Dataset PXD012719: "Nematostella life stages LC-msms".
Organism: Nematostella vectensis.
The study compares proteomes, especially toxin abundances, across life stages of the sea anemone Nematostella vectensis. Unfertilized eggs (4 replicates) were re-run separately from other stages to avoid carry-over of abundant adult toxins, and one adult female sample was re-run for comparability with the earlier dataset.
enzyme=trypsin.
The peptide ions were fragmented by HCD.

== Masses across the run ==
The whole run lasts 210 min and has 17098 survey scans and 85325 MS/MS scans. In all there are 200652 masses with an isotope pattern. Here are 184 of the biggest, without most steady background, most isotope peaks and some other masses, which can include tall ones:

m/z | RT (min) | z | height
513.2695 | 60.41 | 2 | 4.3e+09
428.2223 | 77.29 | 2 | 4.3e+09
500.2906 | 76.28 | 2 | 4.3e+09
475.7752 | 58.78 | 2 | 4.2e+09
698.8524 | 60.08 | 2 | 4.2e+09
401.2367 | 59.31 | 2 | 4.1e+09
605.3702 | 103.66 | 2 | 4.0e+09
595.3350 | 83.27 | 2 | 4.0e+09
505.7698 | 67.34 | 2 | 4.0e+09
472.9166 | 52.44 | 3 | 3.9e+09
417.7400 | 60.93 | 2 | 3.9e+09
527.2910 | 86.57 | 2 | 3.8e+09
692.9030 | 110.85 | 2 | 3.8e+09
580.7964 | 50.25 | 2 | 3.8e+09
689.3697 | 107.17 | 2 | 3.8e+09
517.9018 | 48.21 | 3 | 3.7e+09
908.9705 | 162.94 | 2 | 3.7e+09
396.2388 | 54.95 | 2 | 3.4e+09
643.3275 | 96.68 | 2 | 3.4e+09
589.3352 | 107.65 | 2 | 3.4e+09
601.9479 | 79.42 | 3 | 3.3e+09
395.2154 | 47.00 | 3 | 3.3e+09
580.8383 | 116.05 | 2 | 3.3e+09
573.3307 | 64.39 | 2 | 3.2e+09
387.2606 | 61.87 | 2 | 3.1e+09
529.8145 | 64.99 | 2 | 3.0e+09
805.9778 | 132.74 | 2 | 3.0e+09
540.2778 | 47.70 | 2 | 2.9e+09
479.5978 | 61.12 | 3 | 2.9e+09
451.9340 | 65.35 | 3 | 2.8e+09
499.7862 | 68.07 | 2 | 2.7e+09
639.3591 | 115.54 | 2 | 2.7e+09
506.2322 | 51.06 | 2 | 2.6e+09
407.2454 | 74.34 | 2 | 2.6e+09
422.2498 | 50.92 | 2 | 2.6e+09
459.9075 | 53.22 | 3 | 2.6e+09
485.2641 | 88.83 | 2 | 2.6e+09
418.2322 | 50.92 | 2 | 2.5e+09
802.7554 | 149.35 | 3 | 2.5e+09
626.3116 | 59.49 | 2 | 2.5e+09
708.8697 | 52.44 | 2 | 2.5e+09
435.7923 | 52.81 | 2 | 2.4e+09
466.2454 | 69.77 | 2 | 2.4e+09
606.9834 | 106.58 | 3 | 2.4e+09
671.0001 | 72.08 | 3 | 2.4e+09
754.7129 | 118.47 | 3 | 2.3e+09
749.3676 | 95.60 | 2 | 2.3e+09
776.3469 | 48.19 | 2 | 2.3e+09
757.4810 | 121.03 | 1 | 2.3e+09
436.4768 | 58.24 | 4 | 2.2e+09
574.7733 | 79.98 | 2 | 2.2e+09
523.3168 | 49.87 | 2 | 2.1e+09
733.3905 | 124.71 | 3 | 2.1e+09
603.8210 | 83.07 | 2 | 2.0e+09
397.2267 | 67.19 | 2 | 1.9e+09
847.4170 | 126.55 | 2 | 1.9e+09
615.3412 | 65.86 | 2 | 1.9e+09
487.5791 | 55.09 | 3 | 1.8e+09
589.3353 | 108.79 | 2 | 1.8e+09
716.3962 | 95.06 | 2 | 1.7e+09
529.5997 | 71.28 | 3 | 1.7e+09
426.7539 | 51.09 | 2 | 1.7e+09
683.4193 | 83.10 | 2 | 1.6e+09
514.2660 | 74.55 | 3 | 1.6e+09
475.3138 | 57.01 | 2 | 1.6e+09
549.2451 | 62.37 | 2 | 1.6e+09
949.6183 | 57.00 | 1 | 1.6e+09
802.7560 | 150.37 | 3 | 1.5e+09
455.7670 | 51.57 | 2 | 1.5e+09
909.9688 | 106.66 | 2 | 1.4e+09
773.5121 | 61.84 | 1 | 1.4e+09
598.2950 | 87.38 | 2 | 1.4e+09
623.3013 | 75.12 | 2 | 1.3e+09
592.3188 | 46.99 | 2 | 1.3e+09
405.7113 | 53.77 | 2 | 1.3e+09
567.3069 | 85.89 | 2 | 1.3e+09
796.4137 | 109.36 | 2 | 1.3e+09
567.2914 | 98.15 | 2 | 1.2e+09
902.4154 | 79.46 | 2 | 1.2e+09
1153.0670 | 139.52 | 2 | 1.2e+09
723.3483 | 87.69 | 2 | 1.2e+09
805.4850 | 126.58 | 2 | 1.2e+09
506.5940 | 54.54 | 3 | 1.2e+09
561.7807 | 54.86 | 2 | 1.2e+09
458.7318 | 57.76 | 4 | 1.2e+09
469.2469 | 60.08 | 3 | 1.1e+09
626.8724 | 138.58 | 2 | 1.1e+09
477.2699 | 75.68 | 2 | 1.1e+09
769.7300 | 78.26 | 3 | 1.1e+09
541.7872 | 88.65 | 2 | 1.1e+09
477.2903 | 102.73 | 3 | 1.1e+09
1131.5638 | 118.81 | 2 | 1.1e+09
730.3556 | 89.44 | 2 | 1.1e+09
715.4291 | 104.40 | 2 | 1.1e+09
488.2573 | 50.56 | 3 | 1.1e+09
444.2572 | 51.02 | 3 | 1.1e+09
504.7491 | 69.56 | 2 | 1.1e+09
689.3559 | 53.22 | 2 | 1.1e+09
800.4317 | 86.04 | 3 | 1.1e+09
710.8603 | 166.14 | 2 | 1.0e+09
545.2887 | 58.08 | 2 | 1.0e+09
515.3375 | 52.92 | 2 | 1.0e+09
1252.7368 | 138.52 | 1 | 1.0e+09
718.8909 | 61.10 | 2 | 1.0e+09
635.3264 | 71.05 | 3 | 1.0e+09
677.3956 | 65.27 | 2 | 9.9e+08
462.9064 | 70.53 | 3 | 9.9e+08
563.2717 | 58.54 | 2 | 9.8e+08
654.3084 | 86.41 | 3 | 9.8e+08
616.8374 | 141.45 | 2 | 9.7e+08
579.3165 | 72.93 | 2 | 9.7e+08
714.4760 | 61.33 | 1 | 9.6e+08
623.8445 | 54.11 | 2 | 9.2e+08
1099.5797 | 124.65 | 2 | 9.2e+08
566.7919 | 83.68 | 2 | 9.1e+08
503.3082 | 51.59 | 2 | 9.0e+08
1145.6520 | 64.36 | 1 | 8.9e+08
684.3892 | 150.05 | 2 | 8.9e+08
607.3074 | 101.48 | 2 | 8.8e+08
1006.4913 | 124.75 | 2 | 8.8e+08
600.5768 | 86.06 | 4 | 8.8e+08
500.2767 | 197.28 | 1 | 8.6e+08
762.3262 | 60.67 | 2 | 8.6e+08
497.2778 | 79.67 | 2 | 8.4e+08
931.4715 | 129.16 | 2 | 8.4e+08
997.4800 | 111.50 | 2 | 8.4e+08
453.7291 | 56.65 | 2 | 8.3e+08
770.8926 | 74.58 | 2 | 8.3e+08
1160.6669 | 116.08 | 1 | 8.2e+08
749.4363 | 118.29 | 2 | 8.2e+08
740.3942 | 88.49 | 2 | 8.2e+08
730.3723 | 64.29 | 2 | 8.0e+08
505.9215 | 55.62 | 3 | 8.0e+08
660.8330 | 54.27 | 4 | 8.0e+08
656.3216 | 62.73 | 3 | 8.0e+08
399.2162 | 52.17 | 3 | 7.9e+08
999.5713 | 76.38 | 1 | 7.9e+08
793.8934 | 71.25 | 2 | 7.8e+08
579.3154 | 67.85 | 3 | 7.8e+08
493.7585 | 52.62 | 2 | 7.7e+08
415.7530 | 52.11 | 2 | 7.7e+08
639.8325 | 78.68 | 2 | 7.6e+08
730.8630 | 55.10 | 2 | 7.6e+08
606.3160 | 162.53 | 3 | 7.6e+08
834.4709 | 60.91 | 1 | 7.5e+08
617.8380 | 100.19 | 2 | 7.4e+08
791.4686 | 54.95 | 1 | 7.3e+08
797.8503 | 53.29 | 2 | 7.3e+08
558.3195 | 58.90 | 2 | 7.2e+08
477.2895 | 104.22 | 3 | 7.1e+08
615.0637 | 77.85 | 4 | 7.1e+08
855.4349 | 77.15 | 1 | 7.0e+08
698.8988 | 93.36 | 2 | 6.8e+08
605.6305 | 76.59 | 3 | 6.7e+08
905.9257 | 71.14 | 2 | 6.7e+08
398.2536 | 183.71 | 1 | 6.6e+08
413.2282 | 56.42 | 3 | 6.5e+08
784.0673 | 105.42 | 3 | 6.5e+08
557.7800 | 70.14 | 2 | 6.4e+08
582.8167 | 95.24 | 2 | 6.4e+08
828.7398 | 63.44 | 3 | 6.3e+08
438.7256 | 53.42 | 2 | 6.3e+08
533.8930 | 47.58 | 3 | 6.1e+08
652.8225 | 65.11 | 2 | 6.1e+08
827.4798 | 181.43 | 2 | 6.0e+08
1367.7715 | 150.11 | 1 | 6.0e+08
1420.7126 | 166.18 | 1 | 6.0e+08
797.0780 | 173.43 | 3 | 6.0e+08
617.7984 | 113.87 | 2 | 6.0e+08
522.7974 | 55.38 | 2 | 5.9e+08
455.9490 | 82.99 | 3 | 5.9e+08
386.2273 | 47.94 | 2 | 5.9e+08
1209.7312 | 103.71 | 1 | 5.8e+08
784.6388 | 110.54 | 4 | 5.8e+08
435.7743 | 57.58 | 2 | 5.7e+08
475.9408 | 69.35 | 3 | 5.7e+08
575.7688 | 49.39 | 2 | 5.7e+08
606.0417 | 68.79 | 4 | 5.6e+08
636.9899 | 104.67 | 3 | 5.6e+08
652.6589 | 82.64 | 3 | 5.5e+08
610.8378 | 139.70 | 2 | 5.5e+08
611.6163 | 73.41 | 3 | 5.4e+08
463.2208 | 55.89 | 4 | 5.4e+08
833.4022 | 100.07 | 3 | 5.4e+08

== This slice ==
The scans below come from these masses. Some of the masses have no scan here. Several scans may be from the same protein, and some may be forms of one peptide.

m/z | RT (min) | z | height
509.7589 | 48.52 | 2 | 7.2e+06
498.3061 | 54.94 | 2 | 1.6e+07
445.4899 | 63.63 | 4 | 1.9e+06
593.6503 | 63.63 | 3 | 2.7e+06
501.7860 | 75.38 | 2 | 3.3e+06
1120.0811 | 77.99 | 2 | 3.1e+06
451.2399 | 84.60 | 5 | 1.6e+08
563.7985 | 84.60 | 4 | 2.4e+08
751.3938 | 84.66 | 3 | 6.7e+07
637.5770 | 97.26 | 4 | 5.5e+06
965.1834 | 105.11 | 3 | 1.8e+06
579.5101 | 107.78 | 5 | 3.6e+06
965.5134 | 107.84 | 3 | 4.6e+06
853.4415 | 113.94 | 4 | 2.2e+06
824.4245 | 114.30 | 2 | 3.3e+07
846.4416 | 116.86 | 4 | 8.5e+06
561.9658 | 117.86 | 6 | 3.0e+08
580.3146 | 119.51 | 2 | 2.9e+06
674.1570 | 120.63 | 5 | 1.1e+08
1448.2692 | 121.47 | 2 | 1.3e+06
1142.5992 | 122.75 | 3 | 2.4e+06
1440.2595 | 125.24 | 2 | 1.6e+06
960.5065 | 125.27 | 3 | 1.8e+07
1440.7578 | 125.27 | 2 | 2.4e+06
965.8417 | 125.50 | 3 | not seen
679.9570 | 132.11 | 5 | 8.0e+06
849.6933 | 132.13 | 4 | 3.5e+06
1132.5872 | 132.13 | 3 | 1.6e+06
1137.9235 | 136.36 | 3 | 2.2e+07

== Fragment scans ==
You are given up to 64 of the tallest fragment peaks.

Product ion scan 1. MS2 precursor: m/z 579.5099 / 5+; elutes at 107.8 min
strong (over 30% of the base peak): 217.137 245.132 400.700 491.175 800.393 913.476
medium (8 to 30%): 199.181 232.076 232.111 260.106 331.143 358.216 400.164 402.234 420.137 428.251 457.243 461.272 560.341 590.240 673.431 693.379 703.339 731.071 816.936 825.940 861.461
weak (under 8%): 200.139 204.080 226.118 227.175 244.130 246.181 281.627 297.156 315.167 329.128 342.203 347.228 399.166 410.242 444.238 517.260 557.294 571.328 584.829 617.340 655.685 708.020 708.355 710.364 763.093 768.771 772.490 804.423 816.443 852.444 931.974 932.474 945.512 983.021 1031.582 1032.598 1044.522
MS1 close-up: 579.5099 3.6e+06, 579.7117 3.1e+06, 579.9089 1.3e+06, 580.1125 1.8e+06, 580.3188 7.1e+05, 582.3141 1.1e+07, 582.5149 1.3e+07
Likeliest peptide: (+57.02)-MAC(+57.02)AVLLLDKAPTFHHMQVLVNTVK
Assignment confidence: likely, 70%
Other candidates: none of these, unlikely, 30%
Protein: Vitellogenin (NEMVEDRAFT_v1g205229, A7S177), if the peptide is right
Labelled peaks: 232.111 = a2, 246.181 = y2, 260.106 = b2, 315.167 = internal DKA, 331.143 = internal C(+57.02)AV, 342.203 = internal LLD, 347.228 = y3, 420.137 = b3, 428.251 = internal LDKA, 461.272 = y4, 491.175 = b4, 560.341 = y5, 584.829 = y10++, 590.240 = b5, 617.340 = y16+++, 655.685 = y17+++, 673.431 = y6, 693.379 = y18+++, 708.020 = b18+++, 708.355 = b18+++ M+1, 731.071 = y19+++, 768.771 = y20+++, 772.490 = y7, 816.936 = y14-H2O++, 825.940 = y14++, 861.461 = y15++, 931.974 = b16++, 932.474 = b16++ M+1, 983.021 = y17++, 1031.582 = y9, 1044.522 = b9

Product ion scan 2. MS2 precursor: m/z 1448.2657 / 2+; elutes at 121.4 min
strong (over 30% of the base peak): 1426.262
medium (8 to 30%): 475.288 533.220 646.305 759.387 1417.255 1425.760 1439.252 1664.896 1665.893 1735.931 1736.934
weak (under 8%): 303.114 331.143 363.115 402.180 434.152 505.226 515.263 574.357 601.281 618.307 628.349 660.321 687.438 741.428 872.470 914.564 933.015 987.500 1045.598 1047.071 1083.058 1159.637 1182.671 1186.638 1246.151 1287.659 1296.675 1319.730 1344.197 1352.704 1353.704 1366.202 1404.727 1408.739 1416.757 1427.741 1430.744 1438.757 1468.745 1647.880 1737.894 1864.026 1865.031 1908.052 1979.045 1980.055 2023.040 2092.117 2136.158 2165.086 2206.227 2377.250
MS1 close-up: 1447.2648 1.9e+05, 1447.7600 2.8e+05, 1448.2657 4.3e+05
Likeliest peptide: MAC(+57.02)AVLLLDKAPTFHHM(+15.99)QVLVNTVK(+43.01)
Assignment confidence: possible, 40%
Other candidates: none of these, possible, 60%
Protein: Vitellogenin (NEMVEDRAFT_v1g205229, A7S177), if the peptide is right
Labelled peaks: 303.114 = internal AC(+57.02)A, 331.143 = internal C(+57.02)AV, 363.115 = b3, 402.180 = internal AC(+57.02)AV, 434.152 = b4, 505.226 = a5, 533.220 = b5, 618.307 = a6, 646.305 = b6, 759.387 = b7, 872.470 = b8, 987.500 = b9, 1186.638 = b11, 1353.704 = b24++, 1439.252 = p-H2O++

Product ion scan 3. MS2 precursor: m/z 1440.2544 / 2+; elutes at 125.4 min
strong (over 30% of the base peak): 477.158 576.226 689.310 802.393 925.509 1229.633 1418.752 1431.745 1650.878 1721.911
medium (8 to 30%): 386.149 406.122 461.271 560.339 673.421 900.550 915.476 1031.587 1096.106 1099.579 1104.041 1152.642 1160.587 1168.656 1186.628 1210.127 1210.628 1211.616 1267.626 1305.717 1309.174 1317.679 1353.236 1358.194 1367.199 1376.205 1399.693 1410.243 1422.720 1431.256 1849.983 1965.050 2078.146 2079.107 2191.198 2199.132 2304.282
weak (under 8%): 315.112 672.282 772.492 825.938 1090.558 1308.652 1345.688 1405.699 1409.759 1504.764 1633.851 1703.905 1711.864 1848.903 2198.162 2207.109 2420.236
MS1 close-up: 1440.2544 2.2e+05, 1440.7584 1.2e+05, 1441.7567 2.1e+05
Likeliest peptide: (+43.01)-MAC(+57.02)AVLLLDKAPTFHHMQVLVNTVK
Assignment confidence: probable, 90%
Protein: Vitellogenin (NEMVEDRAFT_v1g205229, A7S177)
Labelled peaks: 406.122 = b3, 461.271 = y4, 477.158 = b4, 560.339 = y5, 576.226 = b5, 673.421 = y6, 689.310 = b6, 772.492 = y7, 802.393 = b7, 825.938 = y14++, 900.550 = y8, 915.476 = b8, 925.509 = y16++, 1031.587 = y9, 1096.106 = y19++, 1104.041 = b19++, 1152.642 = y20++, 1160.587 = b20++, 1168.656 = y10, 1210.127 = b21++, 1210.628 = b21++ M+1, 1211.616 = b11-H2O, 1229.633 = b11, 1305.717 = y11, 1308.652 = b23-H2O++, 1317.679 = b23++, 1353.236 = y24++, 1358.194 = b24-H2O++, 1367.199 = b24++, 1431.256 = p-H2O++, 1431.745 = p-NH3++, 1633.851 = y14-NH3, 1650.878 = y14, 1703.905 = y15-H2O, 1711.864 = b15, 1721.911 = y15, 1848.903 = b16, 1849.983 = y16, 1965.050 = y17, 2191.198 = y19, 2207.109 = b19, 2304.282 = y20

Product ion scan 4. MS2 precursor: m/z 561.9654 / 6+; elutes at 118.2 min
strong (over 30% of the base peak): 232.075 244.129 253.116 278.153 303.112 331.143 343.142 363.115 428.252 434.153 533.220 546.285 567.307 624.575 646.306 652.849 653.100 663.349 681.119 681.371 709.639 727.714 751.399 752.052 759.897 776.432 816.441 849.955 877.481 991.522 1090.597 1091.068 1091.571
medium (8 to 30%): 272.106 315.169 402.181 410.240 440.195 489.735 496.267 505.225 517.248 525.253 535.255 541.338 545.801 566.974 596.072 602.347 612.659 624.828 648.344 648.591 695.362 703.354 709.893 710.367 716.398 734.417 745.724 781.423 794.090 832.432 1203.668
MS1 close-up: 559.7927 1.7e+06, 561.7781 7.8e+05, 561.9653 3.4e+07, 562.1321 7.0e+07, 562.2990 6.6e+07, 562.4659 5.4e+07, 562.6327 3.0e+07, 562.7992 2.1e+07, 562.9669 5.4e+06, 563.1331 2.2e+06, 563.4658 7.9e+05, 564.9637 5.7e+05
Likeliest peptide: MAC(+57.02)AVLLLDKAPTFHHMQVLVNTVK(+14.02)QEMK
Assignment confidence: possible, 60%
Other candidates: none of these, possible, 40%
Protein: Vitellogenin (NEMVEDRAFT_v1g205229, A7S177), if the peptide is right
Labelled peaks: 232.075 = internal AC(+57.02), 244.129 = internal DK, 278.153 = y2, 303.112 = internal AC(+57.02)A, 315.169 = internal DKA, 331.143 = internal C(+57.02)AV, 363.115 = b3, 402.181 = internal AC(+57.02)AV, 428.252 = internal LDKA, 434.153 = b4, 496.267 = y8++, 505.225 = a5, 517.248 = y4-H2O, 533.220 = b5, 535.255 = y4, 545.801 = y9++, 566.974 = y14+++, 567.307 = y14+++ M+1, 602.347 = y10++, 612.659 = y15+++, 646.306 = b6, 695.362 = y17+++, 727.714 = y18+++, 751.399 = y19+++, 776.432 = y6, 781.423 = y13++, 794.090 = y20+++, 832.432 = y21+++, 849.955 = y14++, 877.481 = y7, 991.522 = y8, 1090.597 = y9, 1091.068 = y18++, 1091.571 = y18++ M+1, 1203.668 = y10

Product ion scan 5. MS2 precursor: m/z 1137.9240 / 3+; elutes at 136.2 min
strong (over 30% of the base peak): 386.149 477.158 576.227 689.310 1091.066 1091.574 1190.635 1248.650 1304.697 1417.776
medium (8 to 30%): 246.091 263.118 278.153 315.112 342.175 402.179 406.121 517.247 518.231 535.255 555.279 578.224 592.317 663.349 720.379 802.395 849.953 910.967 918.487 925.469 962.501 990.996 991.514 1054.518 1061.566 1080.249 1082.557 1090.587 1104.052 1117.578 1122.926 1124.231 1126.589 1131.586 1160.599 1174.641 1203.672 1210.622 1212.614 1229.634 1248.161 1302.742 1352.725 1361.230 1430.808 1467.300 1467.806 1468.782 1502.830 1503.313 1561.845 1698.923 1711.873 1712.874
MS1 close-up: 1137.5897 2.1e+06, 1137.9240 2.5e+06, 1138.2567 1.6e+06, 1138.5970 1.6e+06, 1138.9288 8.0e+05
Likeliest peptide: (+43.01)-MAC(+57.02)AVLLLDKAPTFHHM(+15.99)QVLVNTVKQEMK
Assignment confidence: unlikely, 35%
Other candidates: none of these, likely, 65%
Protein: Vitellogenin (NEMVEDRAFT_v1g205229, A7S177), if the peptide is right
Labelled peaks: 246.091 = b2, 278.153 = y2, 402.179 = internal AC(+57.02)AV, 406.121 = b3, 477.158 = b4, 517.247 = y4-H2O, 518.231 = y4-NH3, 535.255 = y4, 576.227 = b5, 663.349 = y5, 689.310 = b6, 802.395 = b7, 910.967 = y15-NH3++, 1212.614 = b11-NH3, 1229.634 = b11, 1711.873 = b15, 1712.874 = b15 M+1

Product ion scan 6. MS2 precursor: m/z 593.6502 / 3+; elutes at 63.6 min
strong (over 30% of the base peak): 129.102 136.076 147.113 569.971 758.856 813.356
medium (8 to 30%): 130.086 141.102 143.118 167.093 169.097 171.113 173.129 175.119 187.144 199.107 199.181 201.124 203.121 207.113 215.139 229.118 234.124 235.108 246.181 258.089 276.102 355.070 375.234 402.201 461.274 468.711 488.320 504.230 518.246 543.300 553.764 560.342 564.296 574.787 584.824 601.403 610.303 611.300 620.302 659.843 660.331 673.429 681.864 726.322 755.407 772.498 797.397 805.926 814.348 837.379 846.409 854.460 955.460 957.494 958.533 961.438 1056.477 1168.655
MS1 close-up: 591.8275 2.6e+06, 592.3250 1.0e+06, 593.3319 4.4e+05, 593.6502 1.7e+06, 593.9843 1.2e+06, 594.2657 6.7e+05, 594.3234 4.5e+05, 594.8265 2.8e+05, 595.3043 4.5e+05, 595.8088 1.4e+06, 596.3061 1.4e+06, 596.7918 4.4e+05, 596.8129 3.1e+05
Against scan 3, the neutral mass is about 1100.57 Da lighter. Shared peaks include scan 3's y4, y5, y6, y7 and y10. Shifted by that mass, divided by the ion's charge: that scan's b15 to 611.300 (b5 here), b19++ to 553.764 (b9++ here), b20++ to 610.303 (b10++ here), b21++ to 659.843 (b11++ here).
Likeliest peptide: APTFH(+57.02)HMQVLVNTVK
Assignment confidence: probable, 90%
Protein: Vitellogenin (NEMVEDRAFT_v1g205229, A7S177)
Labelled peaks: 129.102 = y1-H2O, 130.086 = y1-NH3, 141.102 = a2, 147.113 = y1, 169.097 = b2, 246.181 = y2, 461.274 = y4, 504.230 = b8++, 553.764 = b9++, 560.342 = y5, 569.971 = y14+++, 584.824 = y10++, 610.303 = b10++, 611.300 = b5, 659.843 = b11++, 673.429 = y6, 681.864 = y11++, 755.407 = y12++, 772.498 = y7, 805.926 = y13++, 854.460 = y14++, 1168.655 = y10

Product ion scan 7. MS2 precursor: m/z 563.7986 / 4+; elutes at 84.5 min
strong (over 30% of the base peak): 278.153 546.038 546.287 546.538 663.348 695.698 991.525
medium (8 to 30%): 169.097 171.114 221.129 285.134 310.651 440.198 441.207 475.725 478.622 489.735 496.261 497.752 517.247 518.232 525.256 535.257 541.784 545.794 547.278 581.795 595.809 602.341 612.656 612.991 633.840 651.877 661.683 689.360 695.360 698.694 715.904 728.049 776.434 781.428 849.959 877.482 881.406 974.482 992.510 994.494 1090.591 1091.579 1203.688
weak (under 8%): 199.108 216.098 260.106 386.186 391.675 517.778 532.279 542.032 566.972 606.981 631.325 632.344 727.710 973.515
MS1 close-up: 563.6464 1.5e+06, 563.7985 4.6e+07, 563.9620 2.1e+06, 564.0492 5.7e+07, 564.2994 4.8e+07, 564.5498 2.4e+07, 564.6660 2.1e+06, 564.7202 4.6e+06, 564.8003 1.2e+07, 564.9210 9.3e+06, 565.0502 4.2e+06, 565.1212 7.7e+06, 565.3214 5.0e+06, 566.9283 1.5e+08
Likeliest peptide: APTFHHMQVLVNTVK(+14.02)QEMK
Assignment confidence: possible, 45%
Other candidates: none of these, possible, 55%
Protein: Vitellogenin (NEMVEDRAFT_v1g205229, A7S177), if the peptide is right
Labelled peaks: 169.097 = b2, 171.114 = internal PT-CO, 199.108 = internal PT, 216.098 = internal NT, 260.106 = internal MQ, 278.153 = y2, 285.134 = internal FH, 475.725 = b8++, 496.261 = y8++, 517.247 = y4-H2O, 518.232 = y4-NH3, 525.256 = b9++, 535.257 = y4, 545.794 = y9++, 546.038 = y18++++, 566.972 = y14+++, 581.795 = b10++, 602.341 = y10++, 612.656 = y15+++, 612.991 = y15+++ M+1, 631.325 = b11++, 651.877 = y11++, 661.683 = y16+++, 695.360 = y17+++, 695.698 = y17+++ M+1, 715.904 = y12++, 727.710 = y18+++, 728.049 = y18+++ M+1, 776.434 = y6, 781.428 = y13++, 849.959 = y14++, 877.482 = y7, 973.515 = y8-H2O, 974.482 = y8-NH3, 991.525 = y8, 1090.591 = y9, 1203.688 = y10

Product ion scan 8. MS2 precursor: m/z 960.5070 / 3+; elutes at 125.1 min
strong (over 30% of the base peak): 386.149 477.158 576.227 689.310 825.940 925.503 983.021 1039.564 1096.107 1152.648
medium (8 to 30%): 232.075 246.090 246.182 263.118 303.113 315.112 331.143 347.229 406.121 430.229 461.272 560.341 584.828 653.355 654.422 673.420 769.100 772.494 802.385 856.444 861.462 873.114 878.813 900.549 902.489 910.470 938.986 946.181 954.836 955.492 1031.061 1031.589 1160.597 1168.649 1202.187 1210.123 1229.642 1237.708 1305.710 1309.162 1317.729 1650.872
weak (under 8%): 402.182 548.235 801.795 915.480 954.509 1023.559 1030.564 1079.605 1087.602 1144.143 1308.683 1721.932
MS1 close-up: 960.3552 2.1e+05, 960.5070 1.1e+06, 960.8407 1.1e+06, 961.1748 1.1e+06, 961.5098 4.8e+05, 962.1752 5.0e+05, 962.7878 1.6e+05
Same neutral mass as scan 3, in a different charge state and at about the same time. The peaks in common include that scan's y10, y11, y14, y14++, y15, y16++, y19++ and y20++.
Likeliest peptide: (+43.01)-MAC(+57.02)AVLLLDKAPTFHHMQVLVNTVK
Assignment confidence: likely, 75%
Other candidates: none of these, unlikely, 25%
Protein: Vitellogenin (NEMVEDRAFT_v1g205229, A7S177), if the peptide is right
Labelled peaks: 232.075 = internal AC(+57.02), 246.090 = b2, 246.182 = y2, 303.113 = internal AC(+57.02)A, 331.143 = internal C(+57.02)AV, 347.229 = y3, 402.182 = internal AC(+57.02)AV, 406.121 = b3, 461.272 = y4, 477.158 = b4, 548.235 = a5, 560.341 = y5, 576.227 = b5, 584.828 = y10++, 653.355 = y11++, 673.420 = y6, 689.310 = b6, 772.494 = y7, 802.385 = b7, 825.940 = y14++, 856.444 = b15++, 861.462 = y15++, 878.813 = y23+++, 900.549 = y8, 902.489 = y24+++, 915.480 = b8, 925.503 = y16++, 954.509 = p-H2O+++, 954.836 = p-NH3+++, 983.021 = y17++, 1030.564 = y18-H2O++, 1031.061 = y18-NH3++, 1031.589 = y9, 1039.564 = y18++, 1087.602 = y19-NH3++, 1096.107 = y19++, 1144.143 = y20-NH3++, 1152.648 = y20++, 1160.597 = b20++, 1168.649 = y10, 1202.187 = y21++, 1210.123 = b21++, 1229.642 = b11, 1237.708 = y22++, 1305.710 = y11, 1308.683 = b12-H2O, 1309.162 = b23-NH3++, 1317.729 = y23++, 1650.872 = y14, 1721.932 = y15

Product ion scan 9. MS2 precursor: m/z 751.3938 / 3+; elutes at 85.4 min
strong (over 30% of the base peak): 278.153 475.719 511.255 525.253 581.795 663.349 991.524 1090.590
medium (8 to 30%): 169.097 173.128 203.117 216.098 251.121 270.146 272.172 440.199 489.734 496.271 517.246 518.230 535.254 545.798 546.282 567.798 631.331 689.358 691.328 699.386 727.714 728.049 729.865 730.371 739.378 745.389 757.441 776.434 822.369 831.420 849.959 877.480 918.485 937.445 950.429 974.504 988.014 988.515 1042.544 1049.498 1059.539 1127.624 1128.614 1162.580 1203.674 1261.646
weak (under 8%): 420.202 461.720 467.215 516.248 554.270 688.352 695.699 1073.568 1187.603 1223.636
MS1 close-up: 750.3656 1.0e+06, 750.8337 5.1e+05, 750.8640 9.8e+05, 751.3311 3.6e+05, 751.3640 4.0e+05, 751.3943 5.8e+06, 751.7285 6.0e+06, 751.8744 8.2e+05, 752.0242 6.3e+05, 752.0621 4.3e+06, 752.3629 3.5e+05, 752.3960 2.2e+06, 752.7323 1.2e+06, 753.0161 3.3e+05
Likeliest peptide: APTFHHMQVLVNTVK(+14.02)QEMK
Assignment confidence: possible, 50%
Other candidates: none of these, possible, 50%
Protein: Vitellogenin (NEMVEDRAFT_v1g205229, A7S177), if the peptide is right
Labelled peaks: 169.097 = b2, 216.098 = internal NT, 270.146 = b3, 278.153 = y2, 475.719 = b8++, 496.271 = y8++, 516.248 = b9-H2O++, 517.246 = y4-H2O, 518.230 = y4-NH3, 525.253 = b9++, 535.254 = y4, 545.798 = y9++, 554.270 = b5, 581.795 = b10++, 631.331 = b11++, 688.352 = b12++, 691.328 = b6, 727.714 = y18+++, 728.049 = y18+++ M+1, 729.865 = b13-H2O++, 745.389 = p-H2O+++, 776.434 = y6, 822.369 = b7, 849.959 = y14++, 877.480 = y7, 918.485 = y15++, 950.429 = b8, 974.504 = y8-NH3, 988.014 = b17++, 988.515 = b17++ M+1, 991.524 = y8, 1042.544 = y17++, 1049.498 = b9, 1073.568 = y9-NH3, 1090.590 = y9, 1162.580 = b10, 1203.674 = y10, 1261.646 = b11

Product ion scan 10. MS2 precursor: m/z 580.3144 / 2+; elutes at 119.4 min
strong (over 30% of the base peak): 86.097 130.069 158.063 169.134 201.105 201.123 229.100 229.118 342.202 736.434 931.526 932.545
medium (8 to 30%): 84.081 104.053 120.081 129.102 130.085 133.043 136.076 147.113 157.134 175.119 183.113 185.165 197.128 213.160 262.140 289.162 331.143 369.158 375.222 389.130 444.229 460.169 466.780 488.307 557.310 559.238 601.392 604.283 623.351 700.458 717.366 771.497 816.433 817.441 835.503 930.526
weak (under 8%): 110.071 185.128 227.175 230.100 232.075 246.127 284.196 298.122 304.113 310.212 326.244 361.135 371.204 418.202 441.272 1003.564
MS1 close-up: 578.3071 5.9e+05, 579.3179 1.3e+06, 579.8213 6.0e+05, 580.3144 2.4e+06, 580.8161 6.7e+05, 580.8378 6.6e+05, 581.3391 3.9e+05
Likeliest peptide: (+26.02)-MAC(+57.02)AVLLLDK
Assignment confidence: probable, 90%
Protein: Vitellogenin (NEMVEDRAFT_v1g205229, A7S177)
Labelled peaks: 84.081 = Imm-K-NH3, 86.097 = Imm-L/I, 104.053 = Imm-M, 129.102 = y1-H2O, 130.069 = a1, 130.085 = y1-NH3, 133.043 = Imm-C(cam), 147.113 = y1, 158.063 = b1, 185.165 = internal VL-CO, 201.105 = a2, 201.123 = internal LD-CO, 213.160 = internal VL, 227.175 = internal LL, 229.100 = b2, 229.118 = internal LD, 230.100 = b2 M+1, 232.075 = internal AC(+57.02), 262.140 = y2, 284.196 = internal AVL, 326.244 = internal VLL, 331.143 = internal C(+57.02)AV, 342.202 = internal LLD, 361.135 = a3, 375.222 = y3, 389.130 = b3, 444.229 = internal C(+57.02)AVL, 460.169 = b4, 488.307 = y4, 559.238 = b5, 601.392 = y5, 700.458 = y6, 771.497 = y7, 931.526 = y8

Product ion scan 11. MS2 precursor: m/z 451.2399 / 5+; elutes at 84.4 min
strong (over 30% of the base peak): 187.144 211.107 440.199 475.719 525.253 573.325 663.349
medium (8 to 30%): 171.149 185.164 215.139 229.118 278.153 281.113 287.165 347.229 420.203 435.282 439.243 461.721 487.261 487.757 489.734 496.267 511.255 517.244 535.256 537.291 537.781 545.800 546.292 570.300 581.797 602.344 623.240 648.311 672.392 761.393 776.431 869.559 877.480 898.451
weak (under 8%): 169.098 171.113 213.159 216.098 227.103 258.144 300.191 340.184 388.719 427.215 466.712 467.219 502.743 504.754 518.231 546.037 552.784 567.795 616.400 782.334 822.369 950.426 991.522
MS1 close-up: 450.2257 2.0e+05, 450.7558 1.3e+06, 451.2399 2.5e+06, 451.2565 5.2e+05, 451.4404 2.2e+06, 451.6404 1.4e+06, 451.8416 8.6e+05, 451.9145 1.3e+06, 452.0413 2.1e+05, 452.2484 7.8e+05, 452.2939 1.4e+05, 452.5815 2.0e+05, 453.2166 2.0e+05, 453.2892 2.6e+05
Likeliest peptide: APTFHHMQVLVNTVK(+14.02)QEMK
Assignment confidence: possible, 50%
Other candidates: none of these, possible, 50%
Protein: Vitellogenin (NEMVEDRAFT_v1g205229, A7S177), if the peptide is right
Labelled peaks: 169.098 = b2, 278.153 = y2, 388.719 = y6++, 439.243 = y7++, 466.712 = b8-H2O++, 475.719 = b8++, 487.261 = y8-H2O++, 487.757 = y8-NH3++, 496.267 = y8++, 517.244 = y4-H2O, 518.231 = y4-NH3, 525.253 = b9++, 535.256 = y4, 537.291 = y9-NH3++, 545.800 = y9++, 581.797 = b10++, 602.344 = y10++, 776.431 = y6, 822.369 = b7, 877.480 = y7, 950.426 = b8, 991.522 = y8

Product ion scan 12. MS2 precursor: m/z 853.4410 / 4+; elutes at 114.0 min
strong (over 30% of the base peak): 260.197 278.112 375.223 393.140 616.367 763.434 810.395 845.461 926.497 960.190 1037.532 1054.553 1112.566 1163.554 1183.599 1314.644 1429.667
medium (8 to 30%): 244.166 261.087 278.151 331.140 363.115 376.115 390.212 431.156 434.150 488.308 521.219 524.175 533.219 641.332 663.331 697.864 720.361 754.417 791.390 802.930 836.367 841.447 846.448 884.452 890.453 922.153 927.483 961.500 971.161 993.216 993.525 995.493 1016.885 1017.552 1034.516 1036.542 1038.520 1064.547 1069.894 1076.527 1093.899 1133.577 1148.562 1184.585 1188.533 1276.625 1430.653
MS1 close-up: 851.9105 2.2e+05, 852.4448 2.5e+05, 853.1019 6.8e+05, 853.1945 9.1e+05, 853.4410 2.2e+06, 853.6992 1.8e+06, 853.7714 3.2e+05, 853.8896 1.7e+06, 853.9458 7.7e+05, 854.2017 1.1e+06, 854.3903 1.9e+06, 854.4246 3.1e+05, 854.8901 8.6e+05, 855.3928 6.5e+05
Likeliest peptide: MAC(+57.02)AVLLLDKAPTFHHMQVLVNTVK(+58.01)QEMK
Assignment confidence: unlikely, 25%
Other candidates: none of these, likely, 75%
Protein: Vitellogenin (NEMVEDRAFT_v1g205229, A7S177), if the peptide is right
Labelled peaks: 278.151 = y2, 363.115 = b3, 434.150 = b4, 533.219 = b5, 960.190 = y24+++, 993.216 = y25+++, 1016.885 = y26+++, 1064.547 = y17++, 1093.899 = y28+++, 1148.562 = y19++

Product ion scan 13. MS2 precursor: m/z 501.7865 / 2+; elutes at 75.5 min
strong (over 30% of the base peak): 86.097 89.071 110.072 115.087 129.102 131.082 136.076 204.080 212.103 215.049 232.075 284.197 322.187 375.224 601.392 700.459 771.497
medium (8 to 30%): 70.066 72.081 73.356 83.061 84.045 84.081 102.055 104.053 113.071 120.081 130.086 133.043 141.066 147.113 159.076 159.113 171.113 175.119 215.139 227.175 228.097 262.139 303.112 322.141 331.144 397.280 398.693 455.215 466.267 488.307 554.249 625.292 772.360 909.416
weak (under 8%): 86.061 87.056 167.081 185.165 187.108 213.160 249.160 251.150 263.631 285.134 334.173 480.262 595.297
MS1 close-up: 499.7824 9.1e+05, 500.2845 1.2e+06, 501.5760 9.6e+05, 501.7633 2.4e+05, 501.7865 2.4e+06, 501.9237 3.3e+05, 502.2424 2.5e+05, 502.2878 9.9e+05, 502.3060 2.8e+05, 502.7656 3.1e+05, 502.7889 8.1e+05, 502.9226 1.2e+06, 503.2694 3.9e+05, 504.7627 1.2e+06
Against scan 10, the neutral mass is about 157.06 Da lighter. The peaks in common include that scan's y1, y2, y3, y4, y5, y6 and y7. Shifted by that mass: that scan's b3 to 232.075 (b2 here), b4 to 303.112 (b3 here).
Likeliest peptide: AC(+57.02)AVLLLDK
Assignment confidence: confident, 99%
Protein: Vitellogenin (NEMVEDRAFT_v1g205229, A7S177)
Labelled peaks: 72.081 = Imm-V, 84.081 = Imm-K-NH3, 86.097 = Imm-L/I, 129.102 = y1-H2O, 130.086 = y1-NH3, 133.043 = Imm-C(cam), 147.113 = y1, 204.080 = a2, 232.075 = b2, 262.139 = y2, 284.197 = internal AVL, 303.112 = b3, 331.144 = internal C(+57.02)AV, 375.224 = y3, 397.280 = internal AVLL, 466.267 = y8++, 488.307 = y4, 601.392 = y5, 700.459 = y6, 771.497 = y7

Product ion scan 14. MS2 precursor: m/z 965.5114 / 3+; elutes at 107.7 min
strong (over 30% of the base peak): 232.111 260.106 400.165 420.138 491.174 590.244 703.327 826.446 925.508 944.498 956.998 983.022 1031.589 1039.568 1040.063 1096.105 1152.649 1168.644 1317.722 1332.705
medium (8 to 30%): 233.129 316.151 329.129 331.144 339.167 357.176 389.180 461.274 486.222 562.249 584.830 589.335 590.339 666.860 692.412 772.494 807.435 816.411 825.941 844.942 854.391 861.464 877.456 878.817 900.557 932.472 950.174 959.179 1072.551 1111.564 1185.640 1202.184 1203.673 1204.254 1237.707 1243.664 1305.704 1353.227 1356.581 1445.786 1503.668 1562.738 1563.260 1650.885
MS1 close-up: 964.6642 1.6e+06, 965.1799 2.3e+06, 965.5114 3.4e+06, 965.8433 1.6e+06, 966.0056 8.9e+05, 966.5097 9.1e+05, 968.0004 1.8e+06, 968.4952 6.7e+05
Against scan 3, the neutral mass is about 15.02 Da heavier. Recurring here: that scan's y10, y11, y14, y14++, y16++, y19++, y20++ and y24++. Moved by the same mass, divided by the ion's charge: that scan's b19++ to 1111.564.
Likeliest peptide: (+42.01)-M(+15.99)AC(+57.02)AVLLLDKAPTFHHMQVLVNTVK
Assignment confidence: likely, 65%
Other candidates: none of these, unlikely, 35%
Protein: Vitellogenin (NEMVEDRAFT_v1g205229, A7S177), if the peptide is right
Labelled peaks: 331.144 = internal C(+57.02)AV, 461.274 = y4, 584.830 = y10++, 772.494 = y7, 825.941 = y14++, 826.446 = y14++ M+1, 861.464 = y15++, 878.817 = y23+++, 900.557 = y8, 925.508 = y16++, 932.472 = b16++, 983.022 = y17++, 1031.589 = y9, 1039.568 = y18++, 1040.063 = y18++ M+1, 1096.105 = y19++, 1111.564 = b19++, 1152.649 = y20++, 1168.644 = y10, 1202.184 = y21++, 1237.707 = y22++, 1305.704 = y11, 1317.722 = y23++, 1353.227 = y24++, 1650.885 = y14

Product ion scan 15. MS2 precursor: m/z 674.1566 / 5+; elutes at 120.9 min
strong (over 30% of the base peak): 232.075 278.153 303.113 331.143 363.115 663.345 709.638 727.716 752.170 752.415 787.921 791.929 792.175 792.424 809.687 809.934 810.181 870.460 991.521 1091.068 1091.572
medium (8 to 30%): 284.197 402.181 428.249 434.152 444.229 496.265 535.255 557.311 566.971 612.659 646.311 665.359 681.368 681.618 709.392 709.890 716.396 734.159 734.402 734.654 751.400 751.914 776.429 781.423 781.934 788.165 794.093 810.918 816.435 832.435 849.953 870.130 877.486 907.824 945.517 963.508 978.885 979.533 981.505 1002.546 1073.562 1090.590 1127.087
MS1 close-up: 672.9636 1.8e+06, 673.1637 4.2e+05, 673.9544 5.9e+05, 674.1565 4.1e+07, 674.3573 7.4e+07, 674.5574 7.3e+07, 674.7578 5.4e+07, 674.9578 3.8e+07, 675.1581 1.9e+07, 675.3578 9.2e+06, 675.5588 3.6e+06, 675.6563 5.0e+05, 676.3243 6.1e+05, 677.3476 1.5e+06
Likeliest peptide: MAC(+57.02)AVLLLDKAPTFHHMQVLVNTVK(+14.02)QEMK
Assignment confidence: possible, 60%
Other candidates: MAC(+57.02)AVLLLDKAPTFHHMQVLVNTVKQE(+14.02)MK, unlikely, 5%; none of these, unlikely, 35%
Protein: Vitellogenin (NEMVEDRAFT_v1g205229, A7S177), if the peptide is right
Labelled peaks (first sequence): 278.153 = y2, 284.197 = internal AVL, 303.113 = internal AC(+57.02)A, 331.143 = internal C(+57.02)AV, 363.115 = b3, 402.181 = internal AC(+57.02)AV, 428.249 = internal LDKA, 434.152 = b4, 444.229 = internal C(+57.02)AVL, 496.265 = y8++, 535.255 = y4, 566.971 = y14+++, 612.659 = y15+++, 646.311 = b6, 727.716 = y18+++, 751.400 = y19+++, 776.429 = y6, 781.423 = y13++, 794.093 = y20+++, 832.435 = y21+++, 849.953 = y14++, 870.130 = y22+++, 870.460 = y22+++ M+1, 877.486 = y7, 907.824 = y23+++, 945.517 = y24+++, 991.521 = y8, 1073.562 = y9-NH3, 1090.590 = y9, 1091.068 = y18++, 1091.572 = y18++ M+1

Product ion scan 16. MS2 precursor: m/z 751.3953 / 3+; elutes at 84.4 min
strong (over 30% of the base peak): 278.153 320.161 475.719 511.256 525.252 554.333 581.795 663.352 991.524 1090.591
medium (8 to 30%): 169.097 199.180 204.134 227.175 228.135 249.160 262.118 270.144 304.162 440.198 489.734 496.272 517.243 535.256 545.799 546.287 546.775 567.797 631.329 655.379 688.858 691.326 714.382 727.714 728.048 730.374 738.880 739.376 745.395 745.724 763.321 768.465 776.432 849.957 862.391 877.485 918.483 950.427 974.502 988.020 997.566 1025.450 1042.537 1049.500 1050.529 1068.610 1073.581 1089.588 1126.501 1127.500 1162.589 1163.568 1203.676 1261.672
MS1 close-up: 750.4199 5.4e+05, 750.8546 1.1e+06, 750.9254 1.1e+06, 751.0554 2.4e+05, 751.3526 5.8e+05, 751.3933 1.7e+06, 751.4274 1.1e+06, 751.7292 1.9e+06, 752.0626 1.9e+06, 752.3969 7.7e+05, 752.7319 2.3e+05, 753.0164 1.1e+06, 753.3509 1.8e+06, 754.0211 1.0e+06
Compared with scan 6, this peptide measures about 473.24 Da heavier. Recurring here: that scan's b2. Shifted by that mass, divided by the ion's charge: scan 6's y11++ to 918.483 (y15++ here), y13++ to 1042.537 (y17++ here), y14+++ to 727.714 (y18+++ here).
Likeliest peptide: APTFHHMQVLVNTVK(+14.02)QEMK
Assignment confidence: possible, 60%
Other candidates: none of these, possible, 40%
Protein: Vitellogenin (NEMVEDRAFT_v1g205229, A7S177), if the peptide is right
Labelled peaks: 169.097 = b2, 228.135 = internal QV, 270.144 = b3, 278.153 = y2, 475.719 = b8++, 517.243 = y4-H2O, 525.252 = b9++, 535.256 = y4, 545.799 = y9++, 581.795 = b10++, 631.329 = b11++, 691.326 = b6, 727.714 = y18+++, 728.048 = y18+++ M+1, 738.880 = b13++, 739.376 = b13++ M+1, 745.395 = p-H2O+++, 745.724 = p-NH3+++, 776.432 = y6, 849.957 = y14++, 877.485 = y7, 918.483 = y15++, 950.427 = b8, 974.502 = y8-NH3, 988.020 = b17++, 991.524 = y8, 1042.537 = y17++, 1049.500 = b9, 1090.591 = y9, 1162.589 = b10, 1203.676 = y10

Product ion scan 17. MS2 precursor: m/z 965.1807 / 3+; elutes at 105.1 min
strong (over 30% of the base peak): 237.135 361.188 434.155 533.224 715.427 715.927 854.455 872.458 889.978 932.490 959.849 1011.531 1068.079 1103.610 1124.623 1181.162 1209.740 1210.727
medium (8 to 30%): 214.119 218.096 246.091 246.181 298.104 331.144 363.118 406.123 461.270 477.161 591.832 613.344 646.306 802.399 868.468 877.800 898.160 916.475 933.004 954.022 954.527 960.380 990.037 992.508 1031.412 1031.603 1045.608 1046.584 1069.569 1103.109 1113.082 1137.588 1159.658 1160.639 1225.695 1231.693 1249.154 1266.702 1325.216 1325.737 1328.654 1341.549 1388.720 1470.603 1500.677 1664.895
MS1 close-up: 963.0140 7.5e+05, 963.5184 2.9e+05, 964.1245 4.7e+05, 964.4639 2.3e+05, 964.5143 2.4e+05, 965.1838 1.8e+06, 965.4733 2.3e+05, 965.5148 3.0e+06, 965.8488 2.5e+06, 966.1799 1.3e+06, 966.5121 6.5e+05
Compared with scan 6, the neutral mass is about 1114.59 Da heavier. Shared peaks include that scan's y2, y4 and y14++.
Likeliest peptide: MAC(+57.02)AVLLLDKAPTFHH(+57.02)MQVLVNTVK
Assignment confidence: likely, 80%
Other candidates: MAC(+57.02)AVLLLDKAPTFHHM(+57.02)QVLVNTVK, unlikely, 5%; none of these, unlikely, 15%
Protein: Vitellogenin (NEMVEDRAFT_v1g205229, A7S177)
Labelled peaks (first sequence): 246.181 = y2, 331.144 = internal C(+57.02)AV, 363.118 = b3, 434.155 = b4, 461.270 = y4, 533.224 = b5, 613.344 = y10++, 646.306 = b6, 854.455 = y14++, 889.978 = y15++, 954.022 = y16++, 954.527 = y16++ M+1, 1011.531 = y17++, 1031.603 = y9, 1068.079 = y18++, 1124.623 = y19++, 1181.162 = y20++, 1225.695 = y10

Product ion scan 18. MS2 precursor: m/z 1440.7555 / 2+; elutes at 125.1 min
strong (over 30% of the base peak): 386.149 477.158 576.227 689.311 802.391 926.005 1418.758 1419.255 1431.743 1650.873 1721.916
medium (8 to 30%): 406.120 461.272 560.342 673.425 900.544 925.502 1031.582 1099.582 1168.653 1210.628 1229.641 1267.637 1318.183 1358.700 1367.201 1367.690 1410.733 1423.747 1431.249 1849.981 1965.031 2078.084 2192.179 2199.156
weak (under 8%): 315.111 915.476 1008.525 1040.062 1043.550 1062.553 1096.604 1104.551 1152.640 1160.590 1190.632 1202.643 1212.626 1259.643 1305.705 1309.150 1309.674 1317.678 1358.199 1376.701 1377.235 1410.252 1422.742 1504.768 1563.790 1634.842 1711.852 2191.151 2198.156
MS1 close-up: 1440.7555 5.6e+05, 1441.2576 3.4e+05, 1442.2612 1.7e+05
Likeliest peptide: unassigned

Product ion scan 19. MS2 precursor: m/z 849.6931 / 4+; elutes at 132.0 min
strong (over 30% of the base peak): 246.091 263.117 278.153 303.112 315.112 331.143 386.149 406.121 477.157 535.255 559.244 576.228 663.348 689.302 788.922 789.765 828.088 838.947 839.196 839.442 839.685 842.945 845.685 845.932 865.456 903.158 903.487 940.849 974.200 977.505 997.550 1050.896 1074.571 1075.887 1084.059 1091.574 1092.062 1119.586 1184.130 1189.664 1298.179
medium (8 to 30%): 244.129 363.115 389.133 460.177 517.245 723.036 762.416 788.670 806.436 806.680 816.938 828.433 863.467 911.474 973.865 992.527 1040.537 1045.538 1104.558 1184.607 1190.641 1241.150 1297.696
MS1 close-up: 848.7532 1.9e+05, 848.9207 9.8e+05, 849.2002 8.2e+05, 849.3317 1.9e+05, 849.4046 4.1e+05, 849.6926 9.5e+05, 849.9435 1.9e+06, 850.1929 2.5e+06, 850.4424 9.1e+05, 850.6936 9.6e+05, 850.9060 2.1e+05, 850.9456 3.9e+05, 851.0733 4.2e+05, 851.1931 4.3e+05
Relative to scan 3, this peptide measures about 516.25 Da heavier. Shared peaks include that scan's b3, b4, b5 and b6. Shifted by that mass, divided by the ion's charge: scan 3's y4 to 977.505 (y8 here), y6 to 1189.664 (y10 here), y14++ to 1084.059 (y18++ here).
Likeliest peptide: (+43.01)-MAC(+57.02)AVLLLDKAPTFHHMQVLVNTVKQEMK
Assignment confidence: probable, 85%
Other candidates: none of these, unlikely, 15%
Protein: Vitellogenin (NEMVEDRAFT_v1g205229, A7S177)
Labelled peaks: 244.129 = internal DK, 246.091 = b2, 278.153 = y2, 303.112 = internal AC(+57.02)A, 331.143 = internal C(+57.02)AV, 406.121 = b3, 477.157 = b4, 517.245 = y4-H2O, 535.255 = y4, 576.228 = b5, 663.348 = y5, 689.302 = b6, 723.036 = y18+++, 762.416 = y6, 842.945 = y14++, 863.467 = y7, 865.456 = y22+++, 903.158 = y23+++, 903.487 = y23+++ M+1, 911.474 = y15++, 940.849 = y24+++, 973.865 = y25+++, 974.200 = y25+++ M+1, 977.505 = y8, 997.550 = y26+++, 1050.896 = y27+++, 1074.571 = y28+++, 1084.059 = y18++, 1119.586 = y19++, 1189.664 = y10, 1241.150 = y21++, 1297.696 = y22++

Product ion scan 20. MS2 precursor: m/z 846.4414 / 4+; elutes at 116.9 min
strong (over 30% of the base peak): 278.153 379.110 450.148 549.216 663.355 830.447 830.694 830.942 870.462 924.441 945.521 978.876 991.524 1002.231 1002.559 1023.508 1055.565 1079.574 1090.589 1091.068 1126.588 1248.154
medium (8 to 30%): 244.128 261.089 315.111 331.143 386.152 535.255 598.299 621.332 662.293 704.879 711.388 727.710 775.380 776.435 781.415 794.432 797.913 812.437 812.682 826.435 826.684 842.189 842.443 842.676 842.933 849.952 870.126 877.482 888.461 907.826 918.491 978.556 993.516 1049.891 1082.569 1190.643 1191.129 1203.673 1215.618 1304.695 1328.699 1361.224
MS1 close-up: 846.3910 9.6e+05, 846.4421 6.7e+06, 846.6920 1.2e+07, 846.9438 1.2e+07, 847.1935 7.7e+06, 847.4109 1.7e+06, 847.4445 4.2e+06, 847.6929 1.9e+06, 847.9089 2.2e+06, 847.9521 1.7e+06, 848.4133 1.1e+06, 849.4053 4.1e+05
Likeliest peptide: M(+15.99)AC(+57.02)AVLLLDKAPTFHHMQVLVNTVK(+14.02)QEMK
Assignment confidence: likely, 75%
Other candidates: none of these, unlikely, 25%
Protein: Vitellogenin (NEMVEDRAFT_v1g205229, A7S177), if the peptide is right
Labelled peaks: 244.128 = internal DK, 261.089 = internal EM, 278.153 = y2, 315.111 = b3-CH4SO, 331.143 = internal C(+57.02)AV, 379.110 = b3, 386.152 = b4-CH4SO, 450.148 = b4, 535.255 = y4, 549.216 = b5, 598.299 = b6-CH4SO, 662.293 = b6, 711.388 = b7-CH4SO, 727.710 = y18+++, 775.380 = b7, 776.435 = y6, 781.415 = y13++, 830.447 = p-CH4SO++++, 830.694 = p-CH4SO++++ M+1, 830.942 = p-CH4SO++++ M+2, 842.189 = p-NH3++++, 842.443 = p-NH3++++ M+1, 842.933 = b15++, 849.952 = y14++, 870.126 = y22+++, 870.462 = b8-H2O, 877.482 = y7, 888.461 = b8, 907.826 = y23+++, 918.491 = y15++, 945.521 = y24+++, 978.556 = y25+++, 991.524 = y8, 1002.231 = y26+++, 1002.559 = y26+++ M+1, 1055.565 = y27+++, 1079.574 = b28+++, 1082.569 = y18-NH3++, 1090.589 = y9, 1091.068 = y18++, 1126.588 = y19++, 1190.643 = y20++, 1203.673 = y10, 1248.154 = y21++, 1304.695 = y22++, 1361.224 = y23++

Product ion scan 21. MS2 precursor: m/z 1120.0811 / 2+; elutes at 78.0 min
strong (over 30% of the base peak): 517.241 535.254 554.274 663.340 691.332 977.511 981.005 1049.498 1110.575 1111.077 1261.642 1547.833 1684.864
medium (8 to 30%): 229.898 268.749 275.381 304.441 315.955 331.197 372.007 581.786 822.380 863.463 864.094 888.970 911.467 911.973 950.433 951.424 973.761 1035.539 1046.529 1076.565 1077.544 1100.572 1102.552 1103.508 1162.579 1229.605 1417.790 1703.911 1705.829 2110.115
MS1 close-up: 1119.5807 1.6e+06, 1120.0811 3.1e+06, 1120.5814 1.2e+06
Likeliest peptide: APTFHHMQVLVNTVKQEMK with an M+1 precursor
Assignment confidence: confident, 99%
Protein: Vitellogenin (NEMVEDRAFT_v1g205229, A7S177)
Labelled peaks: 517.241 = y4-H2O, 535.254 = y4, 554.274 = b5, 581.786 = b10++, 663.340 = y5, 691.332 = b6, 822.380 = b7, 863.463 = y7, 911.467 = y15++, 911.973 = y15++ M+1, 950.433 = b8, 977.511 = y8, 981.005 = b17++, 1035.539 = y17++, 1046.529 = b18++, 1049.498 = b9, 1076.565 = y9, 1110.575 = p-H2O++, 1111.077 = p-NH3++, 1162.579 = b10, 1261.642 = b11, 1547.833 = y13, 1684.864 = y14, 1703.911 = b15

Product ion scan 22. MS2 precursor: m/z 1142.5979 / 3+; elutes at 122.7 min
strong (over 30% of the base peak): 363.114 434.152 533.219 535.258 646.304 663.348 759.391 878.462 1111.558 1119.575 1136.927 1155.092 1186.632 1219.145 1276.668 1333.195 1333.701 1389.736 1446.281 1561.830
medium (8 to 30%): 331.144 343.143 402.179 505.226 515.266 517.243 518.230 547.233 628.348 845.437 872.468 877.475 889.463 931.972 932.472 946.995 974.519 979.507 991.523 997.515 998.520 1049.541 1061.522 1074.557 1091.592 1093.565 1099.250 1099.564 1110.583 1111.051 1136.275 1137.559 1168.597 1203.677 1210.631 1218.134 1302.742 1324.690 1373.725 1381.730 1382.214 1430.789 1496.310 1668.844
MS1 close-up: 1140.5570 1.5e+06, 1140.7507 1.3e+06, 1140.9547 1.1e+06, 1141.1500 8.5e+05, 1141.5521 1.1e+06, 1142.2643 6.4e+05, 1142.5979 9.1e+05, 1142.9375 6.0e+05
Likeliest peptide: MAC(+57.02)AVLLLDKAPTFHH(+57.02)M(+15.99)QVLVNTVKQEMK
Assignment confidence: unlikely, 15%
Other candidates: MAC(+57.02)AVLLLDKAPTFH(+57.02)HM(+15.99)QVLVNTVKQEMK, unlikely, 15%; MAC(+57.02)AVLLLDKAPTFHH(+57.02)MQVLVNTVKQEM(+15.99)K, unlikely, 5%; none of these, likely, 65%
Protein: Vitellogenin (NEMVEDRAFT_v1g205229, A7S177), if the peptide is right
Labelled peaks (first sequence): 331.144 = internal C(+57.02)AV, 363.114 = b3, 402.179 = internal AC(+57.02)AV, 434.152 = b4, 505.226 = a5, 517.243 = y4-H2O, 518.230 = y4-NH3, 533.219 = b5, 535.258 = y4, 646.304 = b6, 663.348 = y5, 759.391 = b7, 872.468 = b8, 931.972 = b16++, 932.472 = b16++ M+1, 1111.558 = y18-H2O++, 1136.927 = p-NH3+++, 1186.632 = b11, 1381.730 = y23-H2O++, 1382.214 = b24++, 1668.844 = b15

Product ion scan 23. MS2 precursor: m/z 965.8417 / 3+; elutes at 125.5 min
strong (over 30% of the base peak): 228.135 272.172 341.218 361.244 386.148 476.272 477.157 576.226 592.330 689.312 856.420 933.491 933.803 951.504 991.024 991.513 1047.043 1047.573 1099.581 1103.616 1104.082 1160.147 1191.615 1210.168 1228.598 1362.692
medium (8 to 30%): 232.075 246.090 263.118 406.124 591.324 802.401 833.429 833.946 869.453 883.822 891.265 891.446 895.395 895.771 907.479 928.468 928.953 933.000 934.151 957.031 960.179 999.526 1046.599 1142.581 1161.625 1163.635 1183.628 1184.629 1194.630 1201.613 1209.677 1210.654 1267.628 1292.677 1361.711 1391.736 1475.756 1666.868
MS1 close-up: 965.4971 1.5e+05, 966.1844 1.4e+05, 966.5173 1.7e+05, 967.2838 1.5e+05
Relative to scan 3, this peptide measures about 16.01 Da heavier. The peaks in common include that scan's b3, b4, b5, b6 and b7. Moved by the same mass, divided by the ion's charge: scan 3's y9 to 1047.573, y14 to 1666.868, y14++ to 833.946.
Likeliest peptide: (+43.01)-MAC(+57.02)AVLLLDKAPTFHHM(+15.99)QVLVNTVK
Assignment confidence: probable, 85%
Other candidates: none of these, unlikely, 15%
Protein: Vitellogenin (NEMVEDRAFT_v1g205229, A7S177)
Labelled peaks: 246.090 = b2, 341.218 = internal QVL, 406.124 = b3, 477.157 = b4, 576.226 = b5, 689.312 = b6, 802.401 = b7, 833.946 = y14++, 856.420 = b15++, 869.453 = y15++, 933.491 = y16++, 960.179 = p-NH3+++, 991.024 = y17++, 1047.573 = y9, 1184.629 = y10, 1210.168 = y21++, 1666.868 = y14

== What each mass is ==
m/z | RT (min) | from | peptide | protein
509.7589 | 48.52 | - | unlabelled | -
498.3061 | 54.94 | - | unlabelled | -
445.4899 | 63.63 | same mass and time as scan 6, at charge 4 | APTFH(+57.02)HMQVLVNTVK | Vitellogenin (A7S177)
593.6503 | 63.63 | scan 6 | APTFH(+57.02)HMQVLVNTVK | Vitellogenin (A7S177)
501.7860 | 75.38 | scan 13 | AC(+57.02)AVLLLDK | Vitellogenin (A7S177)
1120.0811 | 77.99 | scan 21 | APTFHHMQVLVNTVKQEMK with an M+1 precursor | Vitellogenin (A7S177)
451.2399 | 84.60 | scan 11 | APTFHHMQVLVNTVK(+14.02)QEMK (only a guess) | Vitellogenin (A7S177), if the peptide is right
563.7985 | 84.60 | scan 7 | APTFHHMQVLVNTVK(+14.02)QEMK (only a guess) | Vitellogenin (A7S177), if the peptide is right
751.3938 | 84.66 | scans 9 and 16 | APTFHHMQVLVNTVK(+14.02)QEMK (uncertain) | Vitellogenin (A7S177), if the peptide is right
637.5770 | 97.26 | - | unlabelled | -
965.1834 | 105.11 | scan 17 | MAC(+57.02)AVLLLDKAPTFHH(+57.02)MQVLVNTVK (site uncertain) | Vitellogenin (A7S177)
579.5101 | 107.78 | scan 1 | (+57.02)-MAC(+57.02)AVLLLDKAPTFHHMQVLVNTVK (uncertain) | Vitellogenin (A7S177), if the peptide is right
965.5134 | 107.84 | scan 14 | (+42.01)-M(+15.99)AC(+57.02)AVLLLDKAPTFHHMQVLVNTVK (uncertain) | Vitellogenin (A7S177), if the peptide is right
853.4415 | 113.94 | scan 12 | MAC(+57.02)AVLLLDKAPTFHHMQVLVNTVK(+58.01)QEMK (only a guess) | Vitellogenin (A7S177), if the peptide is right
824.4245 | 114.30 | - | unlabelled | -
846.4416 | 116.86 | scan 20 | M(+15.99)AC(+57.02)AVLLLDKAPTFHHMQVLVNTVK(+14.02)QEMK (uncertain) | Vitellogenin (A7S177), if the peptide is right
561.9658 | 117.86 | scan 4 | MAC(+57.02)AVLLLDKAPTFHHMQVLVNTVK(+14.02)QEMK (uncertain) | Vitellogenin (A7S177), if the peptide is right
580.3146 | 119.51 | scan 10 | (+26.02)-MAC(+57.02)AVLLLDK | Vitellogenin (A7S177)
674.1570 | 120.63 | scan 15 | MAC(+57.02)AVLLLDKAPTFHHMQVLVNTVK(+14.02)QEMK (uncertain) | Vitellogenin (A7S177), if the peptide is right
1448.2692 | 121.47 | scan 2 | MAC(+57.02)AVLLLDKAPTFHHM(+15.99)QVLVNTVK(+43.01) (only a guess) | Vitellogenin (A7S177), if the peptide is right
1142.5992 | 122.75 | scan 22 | MAC(+57.02)AVLLLDKAPTFHH(+57.02)M(+15.99)QVLVNTVKQEMK (only a guess) | Vitellogenin (A7S177), if the peptide is right
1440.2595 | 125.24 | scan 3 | (+43.01)-MAC(+57.02)AVLLLDKAPTFHHMQVLVNTVK | Vitellogenin (A7S177)
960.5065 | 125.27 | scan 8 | (+43.01)-MAC(+57.02)AVLLLDKAPTFHHMQVLVNTVK (uncertain) | Vitellogenin (A7S177), if the peptide is right
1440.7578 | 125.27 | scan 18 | unlabelled | -
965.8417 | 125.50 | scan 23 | (+43.01)-MAC(+57.02)AVLLLDKAPTFHHM(+15.99)QVLVNTVK | Vitellogenin (A7S177)
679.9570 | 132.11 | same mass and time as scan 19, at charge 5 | (+43.01)-MAC(+57.02)AVLLLDKAPTFHHMQVLVNTVKQEMK | Vitellogenin (A7S177)
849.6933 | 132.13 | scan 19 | (+43.01)-MAC(+57.02)AVLLLDKAPTFHHMQVLVNTVKQEMK | Vitellogenin (A7S177)
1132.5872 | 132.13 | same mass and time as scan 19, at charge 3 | (+43.01)-MAC(+57.02)AVLLLDKAPTFHHMQVLVNTVKQEMK | Vitellogenin (A7S177)
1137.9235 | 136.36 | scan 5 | (+43.01)-MAC(+57.02)AVLLLDKAPTFHHM(+15.99)QVLVNTVKQEMK (only a guess) | Vitellogenin (A7S177), if the peptide is right

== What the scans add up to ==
- Scans 3, 6, 10, 13, 17, 19, 21 and 23: 6 peptides of Vitellogenin (NEMVEDRAFT_v1g205229, A7S177). These scans cover residues 632-660 of its 1488 residues. Scans 1, 2, 4, 5, 7, 8, 9, 11, 12, 14, 15, 16, 20 and 22 may belong here too.